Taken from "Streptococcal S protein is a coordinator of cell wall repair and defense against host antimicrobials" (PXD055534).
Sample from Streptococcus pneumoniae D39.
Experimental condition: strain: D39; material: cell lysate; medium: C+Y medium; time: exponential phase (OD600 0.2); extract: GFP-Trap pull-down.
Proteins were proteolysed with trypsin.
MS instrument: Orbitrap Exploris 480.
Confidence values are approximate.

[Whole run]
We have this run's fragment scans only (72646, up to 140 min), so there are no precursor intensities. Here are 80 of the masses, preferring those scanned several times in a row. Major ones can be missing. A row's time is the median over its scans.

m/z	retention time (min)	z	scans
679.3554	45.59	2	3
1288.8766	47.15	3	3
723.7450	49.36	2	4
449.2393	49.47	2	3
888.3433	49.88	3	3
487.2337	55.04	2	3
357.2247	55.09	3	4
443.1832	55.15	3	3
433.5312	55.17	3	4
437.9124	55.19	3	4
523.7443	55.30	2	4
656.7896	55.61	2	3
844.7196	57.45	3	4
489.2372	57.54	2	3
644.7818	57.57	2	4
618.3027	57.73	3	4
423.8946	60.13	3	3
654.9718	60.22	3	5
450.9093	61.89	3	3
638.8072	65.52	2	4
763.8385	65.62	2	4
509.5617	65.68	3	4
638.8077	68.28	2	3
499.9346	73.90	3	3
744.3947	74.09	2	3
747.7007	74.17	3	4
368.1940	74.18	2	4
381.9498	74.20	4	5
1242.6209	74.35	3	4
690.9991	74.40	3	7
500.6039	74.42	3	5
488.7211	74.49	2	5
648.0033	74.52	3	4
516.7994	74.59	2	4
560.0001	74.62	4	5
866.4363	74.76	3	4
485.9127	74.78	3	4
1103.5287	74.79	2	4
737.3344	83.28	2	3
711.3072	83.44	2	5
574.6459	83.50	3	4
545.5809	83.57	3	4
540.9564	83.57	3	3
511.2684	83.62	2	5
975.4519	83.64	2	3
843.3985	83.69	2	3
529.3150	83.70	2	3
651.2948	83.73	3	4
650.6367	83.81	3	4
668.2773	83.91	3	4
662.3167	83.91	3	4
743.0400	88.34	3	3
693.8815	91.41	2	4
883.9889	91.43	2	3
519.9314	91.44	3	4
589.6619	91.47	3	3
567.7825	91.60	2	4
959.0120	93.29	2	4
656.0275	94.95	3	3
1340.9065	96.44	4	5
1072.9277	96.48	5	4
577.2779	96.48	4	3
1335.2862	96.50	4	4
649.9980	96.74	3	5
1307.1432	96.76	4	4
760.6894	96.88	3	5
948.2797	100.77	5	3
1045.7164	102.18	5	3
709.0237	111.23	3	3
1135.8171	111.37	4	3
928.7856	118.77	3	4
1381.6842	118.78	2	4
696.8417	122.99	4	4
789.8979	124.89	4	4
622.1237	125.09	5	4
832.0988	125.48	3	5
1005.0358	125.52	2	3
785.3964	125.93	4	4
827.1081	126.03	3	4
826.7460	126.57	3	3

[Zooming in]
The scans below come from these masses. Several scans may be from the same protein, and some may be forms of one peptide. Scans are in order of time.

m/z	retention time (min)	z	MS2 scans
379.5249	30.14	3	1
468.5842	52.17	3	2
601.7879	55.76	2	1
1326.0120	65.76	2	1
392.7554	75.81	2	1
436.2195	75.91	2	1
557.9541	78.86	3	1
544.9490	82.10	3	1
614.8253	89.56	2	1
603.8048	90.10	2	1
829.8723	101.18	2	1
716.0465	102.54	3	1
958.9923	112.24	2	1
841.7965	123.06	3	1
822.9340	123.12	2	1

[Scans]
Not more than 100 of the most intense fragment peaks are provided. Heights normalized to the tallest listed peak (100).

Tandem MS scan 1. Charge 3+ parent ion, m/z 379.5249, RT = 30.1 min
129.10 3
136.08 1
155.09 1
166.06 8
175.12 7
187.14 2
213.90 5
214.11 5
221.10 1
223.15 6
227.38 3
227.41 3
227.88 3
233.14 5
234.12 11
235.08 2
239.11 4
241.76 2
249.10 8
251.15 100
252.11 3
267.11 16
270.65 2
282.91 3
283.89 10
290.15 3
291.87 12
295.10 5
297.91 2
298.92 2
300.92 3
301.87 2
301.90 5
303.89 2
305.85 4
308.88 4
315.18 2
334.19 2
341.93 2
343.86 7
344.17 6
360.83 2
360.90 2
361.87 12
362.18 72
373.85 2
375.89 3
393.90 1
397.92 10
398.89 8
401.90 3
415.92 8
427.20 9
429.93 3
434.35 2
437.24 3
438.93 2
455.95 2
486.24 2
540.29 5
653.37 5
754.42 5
Peak identities:
mz,ion
175.12,y1 +R
290.15,y2 +D
427.20,y3 +H
214.11,y3(2+)
540.29,y4 +I
270.65,y4(2+)
653.37,y5 +I
754.42,y6 +T
437.24,y7-H2O(2+)
373.85,precursor-NH3(3+)
Putative peptide: MNHTIIHDR, probability 0.90
Source protein: Membrane protein, putative (SPD_1769, A0A0H2ZPQ3)

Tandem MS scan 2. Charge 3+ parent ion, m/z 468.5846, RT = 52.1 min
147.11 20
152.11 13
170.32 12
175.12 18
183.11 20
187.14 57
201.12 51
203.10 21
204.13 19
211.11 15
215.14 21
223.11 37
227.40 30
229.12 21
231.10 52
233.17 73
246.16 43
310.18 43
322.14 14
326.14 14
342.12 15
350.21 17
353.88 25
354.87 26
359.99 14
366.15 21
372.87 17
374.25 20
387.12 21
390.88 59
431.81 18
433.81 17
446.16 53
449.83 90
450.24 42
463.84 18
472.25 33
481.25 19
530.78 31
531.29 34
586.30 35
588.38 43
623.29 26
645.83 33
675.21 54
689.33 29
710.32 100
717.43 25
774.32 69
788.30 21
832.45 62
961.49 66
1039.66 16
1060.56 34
Peak identities:
mz,ion
175.12,y1 +R
246.16,y2 +A
374.25,y3 +K
588.38,y5 +TI
717.43,y6 +E
832.45,y7 +D
961.49,y8 +E
481.25,y8(2+)
1060.56,y9 +V
530.78,y9(2+)
645.83,y11(2+) +TE
215.14,b2 +LT
350.21,y6-H2O(2+)
472.25,y8-H2O(2+)
586.30,y10-H2O(2+)
187.14,a2
531.29,y9(2+)+i
Putative peptide: LTEVEDETIKAR, probability 0.99
Source protein: Membrane protein, putative (SPD_0751, A0A0H2ZPB0)

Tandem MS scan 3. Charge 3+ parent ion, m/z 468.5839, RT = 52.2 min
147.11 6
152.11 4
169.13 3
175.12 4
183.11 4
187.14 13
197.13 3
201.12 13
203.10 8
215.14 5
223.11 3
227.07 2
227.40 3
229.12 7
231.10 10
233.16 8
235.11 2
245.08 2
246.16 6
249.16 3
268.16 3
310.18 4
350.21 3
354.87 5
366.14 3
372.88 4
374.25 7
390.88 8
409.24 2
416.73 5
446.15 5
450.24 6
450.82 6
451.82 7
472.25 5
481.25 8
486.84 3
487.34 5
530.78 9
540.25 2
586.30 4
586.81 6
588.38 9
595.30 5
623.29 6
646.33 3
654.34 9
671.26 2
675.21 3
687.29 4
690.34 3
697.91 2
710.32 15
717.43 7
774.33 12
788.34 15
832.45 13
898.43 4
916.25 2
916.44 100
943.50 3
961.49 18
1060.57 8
The same precursor as scan 2 and at about the same time. The peaks in common include scan 2's y3, y5, y6, y7, y8, y8(2+), y9 and y9(2+).
Peak identities:
mz,ion
175.12,y1 +R
246.16,y2 +A
374.25,y3 +K
487.34,y4 +I
588.38,y5 +T
717.43,y6 +E
832.45,y7 +D
416.73,y7(2+)
961.49,y8 +E
481.25,y8(2+)
1060.57,y9 +V
530.78,y9(2+)
595.30,y10(2+) +E
215.14,b2 +LT
350.21,y6-H2O(2+)
472.25,y8-H2O(2+)
586.30,y10-H2O(2+)
197.13,b2-H2O
187.14,a2
586.81,y10-H2O(2+)+i
Putative peptide: LTEVEDETIKAR, probability 0.99
Source protein: Membrane protein, putative (SPD_0751, A0A0H2ZPB0)

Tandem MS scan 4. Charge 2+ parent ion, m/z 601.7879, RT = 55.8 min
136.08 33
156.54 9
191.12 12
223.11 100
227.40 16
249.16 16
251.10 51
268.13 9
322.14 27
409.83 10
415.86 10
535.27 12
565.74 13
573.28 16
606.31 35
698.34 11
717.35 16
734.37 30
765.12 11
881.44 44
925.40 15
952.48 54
Peak identities:
mz,ion
535.27,y5
606.31,y6 +A
734.37,y7 +Q
881.44,y8 +F
952.48,y9 +A
251.10,b2 +SY
322.14,b3 +A
717.35,y7-NH3
223.11,a2
136.08,Y immonium
Putative peptide: SYAFQATEASK, probability 0.99
Source protein: Exported hydrophilic protein (SPD_1241, A0A0H2ZQC9)

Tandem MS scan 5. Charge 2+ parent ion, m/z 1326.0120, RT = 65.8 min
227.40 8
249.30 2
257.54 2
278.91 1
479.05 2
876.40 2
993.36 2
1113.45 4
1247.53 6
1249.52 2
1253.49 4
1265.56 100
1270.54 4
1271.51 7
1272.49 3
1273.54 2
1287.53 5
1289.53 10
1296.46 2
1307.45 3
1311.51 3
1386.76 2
Peak identities: -
Putative peptide: none found

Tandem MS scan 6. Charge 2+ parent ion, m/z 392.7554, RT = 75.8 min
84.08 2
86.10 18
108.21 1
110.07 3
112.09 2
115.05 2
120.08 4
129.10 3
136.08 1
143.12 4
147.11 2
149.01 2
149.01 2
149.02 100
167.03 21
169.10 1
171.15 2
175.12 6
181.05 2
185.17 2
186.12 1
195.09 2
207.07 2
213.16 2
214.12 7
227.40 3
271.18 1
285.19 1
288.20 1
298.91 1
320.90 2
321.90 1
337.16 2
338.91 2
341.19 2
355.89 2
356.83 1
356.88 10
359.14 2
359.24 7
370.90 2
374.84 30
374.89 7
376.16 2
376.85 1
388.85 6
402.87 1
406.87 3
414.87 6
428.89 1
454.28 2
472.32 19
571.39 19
Peak identities:
mz,ion
175.12,y1 +R
288.20,y2 +I
359.24,y3 +A
472.32,y4 +L
571.39,y5 +V
115.05,b2 +GG
214.12,b3 +V
271.18,y2-NH3
186.12,a3
86.10,L/I immonium
112.09,R-NH3 immonium
Putative peptide: GGVVLAIR, probability 0.99
Source protein: Signal recognition particle receptor FtsY (ftsY, A0A0H2ZPS0)

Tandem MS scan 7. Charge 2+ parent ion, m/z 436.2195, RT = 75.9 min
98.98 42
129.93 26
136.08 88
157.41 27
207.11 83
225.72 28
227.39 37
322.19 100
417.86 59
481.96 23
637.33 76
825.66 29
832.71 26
Peak identities:
mz,ion
322.19,y2 +FR
637.33,y5 +SID
207.11,a2
136.08,Y immonium
Putative peptide: AYSIDFR, probability 0.55
Source protein: IS630-Spn1, transposase Orf1 (SPD_1014, A0A0H2ZMD9), if the peptide is right

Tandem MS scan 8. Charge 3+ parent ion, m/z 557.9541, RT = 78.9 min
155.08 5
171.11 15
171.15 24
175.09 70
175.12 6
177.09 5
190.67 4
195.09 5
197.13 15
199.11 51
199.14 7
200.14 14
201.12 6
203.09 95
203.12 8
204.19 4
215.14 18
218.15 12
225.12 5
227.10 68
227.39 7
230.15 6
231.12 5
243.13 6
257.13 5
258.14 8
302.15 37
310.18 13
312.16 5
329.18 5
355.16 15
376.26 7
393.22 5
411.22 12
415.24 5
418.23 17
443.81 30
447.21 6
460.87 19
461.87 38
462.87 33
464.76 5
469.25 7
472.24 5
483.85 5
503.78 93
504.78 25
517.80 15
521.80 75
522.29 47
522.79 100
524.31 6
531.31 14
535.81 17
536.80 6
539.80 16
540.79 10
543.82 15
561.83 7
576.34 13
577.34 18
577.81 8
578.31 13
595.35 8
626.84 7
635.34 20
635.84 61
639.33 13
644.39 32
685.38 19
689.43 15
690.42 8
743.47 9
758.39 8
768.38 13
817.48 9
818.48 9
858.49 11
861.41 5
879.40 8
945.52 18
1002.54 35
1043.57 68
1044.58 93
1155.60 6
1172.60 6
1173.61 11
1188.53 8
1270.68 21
Peak identities:
mz,ion
310.18,y2 +YK
411.22,y3 +T
524.31,y4 +L
639.33,y5 +D
768.38,y6 +E
1188.53,y9 +EYQ
243.13,b2 +EL
393.22,y3-H2O
879.40,y7-NH3
225.12,b2-H2O
595.35,b5-H2O
758.39,b6-H2O
215.14,a2
Putative peptide: ELIKEYQEDLTYK, probability 0.90
Source protein: Uncharacterized protein (SPD_0462, A0A0H2ZP80)
Probably co-isolated: LGSDVLIAEAK (2+, m/z 558.32): b2 171.11, y2 218.15, b3 258.14, y4 418.23, b5 472.24, y5 531.31, y6 644.39, y7 743.47, y8 858.49, y10 1002.54

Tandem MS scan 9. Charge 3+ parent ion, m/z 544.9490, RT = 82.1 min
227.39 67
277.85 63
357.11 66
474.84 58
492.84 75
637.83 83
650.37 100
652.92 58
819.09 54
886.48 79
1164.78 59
Peak identities:
mz,ion
650.37,y5
886.48,y7 +HV
637.83,y11(2+)
Putative peptide: TGSITEASHVFQISR, probability 0.60
Source protein: IS630-Spn1, transposase Orf1 (SPD_1014, A0A0H2ZMD9), if the peptide is right

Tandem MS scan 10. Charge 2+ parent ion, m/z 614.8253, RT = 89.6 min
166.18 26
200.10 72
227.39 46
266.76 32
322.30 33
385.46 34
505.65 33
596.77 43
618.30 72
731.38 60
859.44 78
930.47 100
Peak identities:
mz,ion
618.30,y5
731.38,y6 +L
859.44,y7 +Q
930.47,y8 +A
200.10,b3 +AGA
Putative peptide: AGAVAQLAEWGR, probability 0.90
Source protein: Signal recognition particle receptor FtsY (ftsY, A0A0H2ZPS0)

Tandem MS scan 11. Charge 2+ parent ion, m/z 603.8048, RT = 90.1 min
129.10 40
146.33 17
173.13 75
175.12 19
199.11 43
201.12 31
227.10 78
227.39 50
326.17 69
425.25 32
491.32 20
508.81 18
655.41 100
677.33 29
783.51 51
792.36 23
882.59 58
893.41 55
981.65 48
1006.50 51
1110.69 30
Peak identities:
mz,ion
175.12,y1 +R
677.33,y5
792.36,y6 +D
893.41,y7 +T
1006.50,y8 +L
201.12,b2 +SL
173.13,a2
Putative peptide: SLLTDEMIER, probability 0.99
Source protein: Penicillin-binding protein 2a activator MacP (macP, A0A0H2ZNG3)

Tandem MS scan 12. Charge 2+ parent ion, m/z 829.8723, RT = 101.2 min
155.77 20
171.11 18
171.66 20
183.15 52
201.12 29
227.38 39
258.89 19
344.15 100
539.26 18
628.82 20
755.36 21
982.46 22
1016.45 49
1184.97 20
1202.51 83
Peak identities:
mz,ion
539.26,y4
1016.45,y8
1202.51,y10 +GE
344.15,b3 +IDD
201.12,a2
171.11,internal IG
Putative peptide: IDDIGEFNSENFMK, probability 0.90
Source protein: Signal recognition particle receptor FtsY (ftsY, A0A0H2ZPS0)

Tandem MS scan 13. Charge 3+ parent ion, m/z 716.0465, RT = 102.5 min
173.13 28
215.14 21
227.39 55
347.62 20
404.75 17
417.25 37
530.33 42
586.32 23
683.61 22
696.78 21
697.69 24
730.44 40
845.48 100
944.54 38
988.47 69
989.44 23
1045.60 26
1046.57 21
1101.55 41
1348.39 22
Peak identities:
mz,ion
417.25,y4
530.33,y5 +L
730.44,y7 +SI
845.48,y8 +D
944.54,y9 +V
1045.60,y10 +T
586.32,b5
988.47,b9
1101.55,b10 +I
215.14,internal IT
Putative peptide: TKEQVESGEITVDSILAQAK, probability 0.90
Source protein: Exported hydrophilic protein (SPD_1241, A0A0H2ZQC9)

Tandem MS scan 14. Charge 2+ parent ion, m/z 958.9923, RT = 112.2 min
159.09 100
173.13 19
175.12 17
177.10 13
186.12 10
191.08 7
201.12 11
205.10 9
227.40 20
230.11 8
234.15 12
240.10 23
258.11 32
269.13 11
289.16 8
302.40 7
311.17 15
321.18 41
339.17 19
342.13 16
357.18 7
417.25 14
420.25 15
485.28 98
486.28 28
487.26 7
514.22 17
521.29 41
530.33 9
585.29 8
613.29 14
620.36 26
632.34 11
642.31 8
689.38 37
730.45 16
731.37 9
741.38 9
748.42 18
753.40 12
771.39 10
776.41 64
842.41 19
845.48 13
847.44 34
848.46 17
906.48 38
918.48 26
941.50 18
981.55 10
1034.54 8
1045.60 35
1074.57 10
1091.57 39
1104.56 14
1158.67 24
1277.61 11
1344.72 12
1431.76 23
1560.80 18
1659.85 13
Relative to scan 13, the neutral mass is about 229.15 Da lighter. Shared peaks include that scan's y4, y5, y7, y8 and y10. Moved by the same mass: scan 13's b5 to 357.18 (b3 here).
Peak identities:
mz,ion
417.25,y4
530.33,y5 +L
730.45,y7 +SI
845.48,y8 +D
1045.60,y10 +TV
1158.67,y11 +I
1344.72,y13 +GE
1431.76,y14 +S
1560.80,y15 +E
258.11,b2 +EQ
357.18,b3 +V
201.12,y2-NH3
240.10,b2-H2O
339.17,b3-H2O
230.11,a2
Putative peptide: EQVESGEITVDSILAQAK, probability 0.99
Source protein: Exported hydrophilic protein (SPD_1241, A0A0H2ZQC9)

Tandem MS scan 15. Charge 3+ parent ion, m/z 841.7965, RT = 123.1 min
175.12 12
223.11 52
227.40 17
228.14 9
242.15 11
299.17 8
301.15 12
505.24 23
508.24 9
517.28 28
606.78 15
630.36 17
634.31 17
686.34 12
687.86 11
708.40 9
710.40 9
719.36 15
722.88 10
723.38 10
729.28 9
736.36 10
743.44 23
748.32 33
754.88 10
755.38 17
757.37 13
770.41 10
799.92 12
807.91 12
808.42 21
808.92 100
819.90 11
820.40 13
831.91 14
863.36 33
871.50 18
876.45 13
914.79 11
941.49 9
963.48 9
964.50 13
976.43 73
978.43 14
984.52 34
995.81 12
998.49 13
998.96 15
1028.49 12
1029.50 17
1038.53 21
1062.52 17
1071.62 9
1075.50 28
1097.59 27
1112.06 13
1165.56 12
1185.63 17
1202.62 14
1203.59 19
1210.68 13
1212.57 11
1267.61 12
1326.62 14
Peak identities:
mz,ion
517.28,y4
630.36,y5 +I
743.44,y6 +I
871.50,y7 +Q
1071.62,y9 +SL
228.14,b2 +VQ
299.17,b3 +A
770.41,b7
1097.59,b10 +VDI
1210.68,b11 +I
Putative peptide: VQAIKDDVDIIQNSLQIINQQK, probability 0.90
Source protein: Uncharacterized protein (SPD_0462, A0A0H2ZP80)

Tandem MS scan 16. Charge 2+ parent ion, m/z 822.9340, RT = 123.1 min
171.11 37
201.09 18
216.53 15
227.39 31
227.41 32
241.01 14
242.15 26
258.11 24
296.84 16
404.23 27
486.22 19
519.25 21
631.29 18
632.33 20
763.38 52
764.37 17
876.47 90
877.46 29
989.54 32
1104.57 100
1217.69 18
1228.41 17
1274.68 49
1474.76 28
Peak identities:
mz,ion
404.23,y4
519.25,y5 +D
632.33,y6 +I
763.38,y7 +M
876.47,y8 +L
989.54,y9 +I
1104.57,y10 +D
1274.68,y12 +GI
1474.76,y14 +AE
171.11,b2 +AV
242.15,b3 +A
201.09,internal AE
258.11,internal AEG
Putative peptide: AVAEGIDILMIDTAGR, probability 0.99
Source protein: Signal recognition particle receptor FtsY (ftsY, A0A0H2ZPS0)

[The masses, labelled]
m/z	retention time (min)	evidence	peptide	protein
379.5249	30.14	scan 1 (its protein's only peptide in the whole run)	MNHTIIHDR	Membrane protein, putative (A0A0H2ZPQ3) (rests on one peptide)
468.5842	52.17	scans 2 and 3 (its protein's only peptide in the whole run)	LTEVEDETIKAR	Membrane protein, putative (A0A0H2ZPB0) (rests on one peptide)
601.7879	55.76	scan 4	SYAFQATEASK	Exported hydrophilic protein (A0A0H2ZQC9)
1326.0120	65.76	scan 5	unassigned	-
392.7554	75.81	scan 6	GGVVLAIR	ftsY
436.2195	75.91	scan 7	AYSIDFR (uncertain)	IS630-Spn1, transposase Orf1 (A0A0H2ZMD9), if the peptide is right
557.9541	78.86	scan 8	ELIKEYQEDLTYK	Uncharacterized protein (A0A0H2ZP80)
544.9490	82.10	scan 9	TGSITEASHVFQISR (uncertain)	IS630-Spn1, transposase Orf1 (A0A0H2ZMD9), if the peptide is right
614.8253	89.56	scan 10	AGAVAQLAEWGR	ftsY
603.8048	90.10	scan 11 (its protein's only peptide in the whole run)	SLLTDEMIER	macP (rests on one peptide)
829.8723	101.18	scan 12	IDDIGEFNSENFMK	ftsY
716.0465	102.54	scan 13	TKEQVESGEITVDSILAQAK	Exported hydrophilic protein (A0A0H2ZQC9)
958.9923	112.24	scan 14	EQVESGEITVDSILAQAK	Exported hydrophilic protein (A0A0H2ZQC9)
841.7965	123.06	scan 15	VQAIKDDVDIIQNSLQIINQQK	Uncharacterized protein (A0A0H2ZP80)
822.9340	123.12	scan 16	AVAEGIDILMIDTAGR	ftsY

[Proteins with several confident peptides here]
- Scans 4, 13 and 14: 3 peptides of Exported hydrophilic protein (SPD_1241, A0A0H2ZQC9). These scans cover residues 69-99 of its 129 residues.
- Scans 6, 10, 12 and 16: 4 peptides of Signal recognition particle receptor FtsY (ftsY, A0A0H2ZPS0). These scans cover residues 262-273, 299-314, 382-389 and 405-418 of its 425 residues.
- Scans 8 and 15: 2 peptides of Uncharacterized protein (SPD_0462, A0A0H2ZP80). These scans cover residues 37-71 of its 95 residues.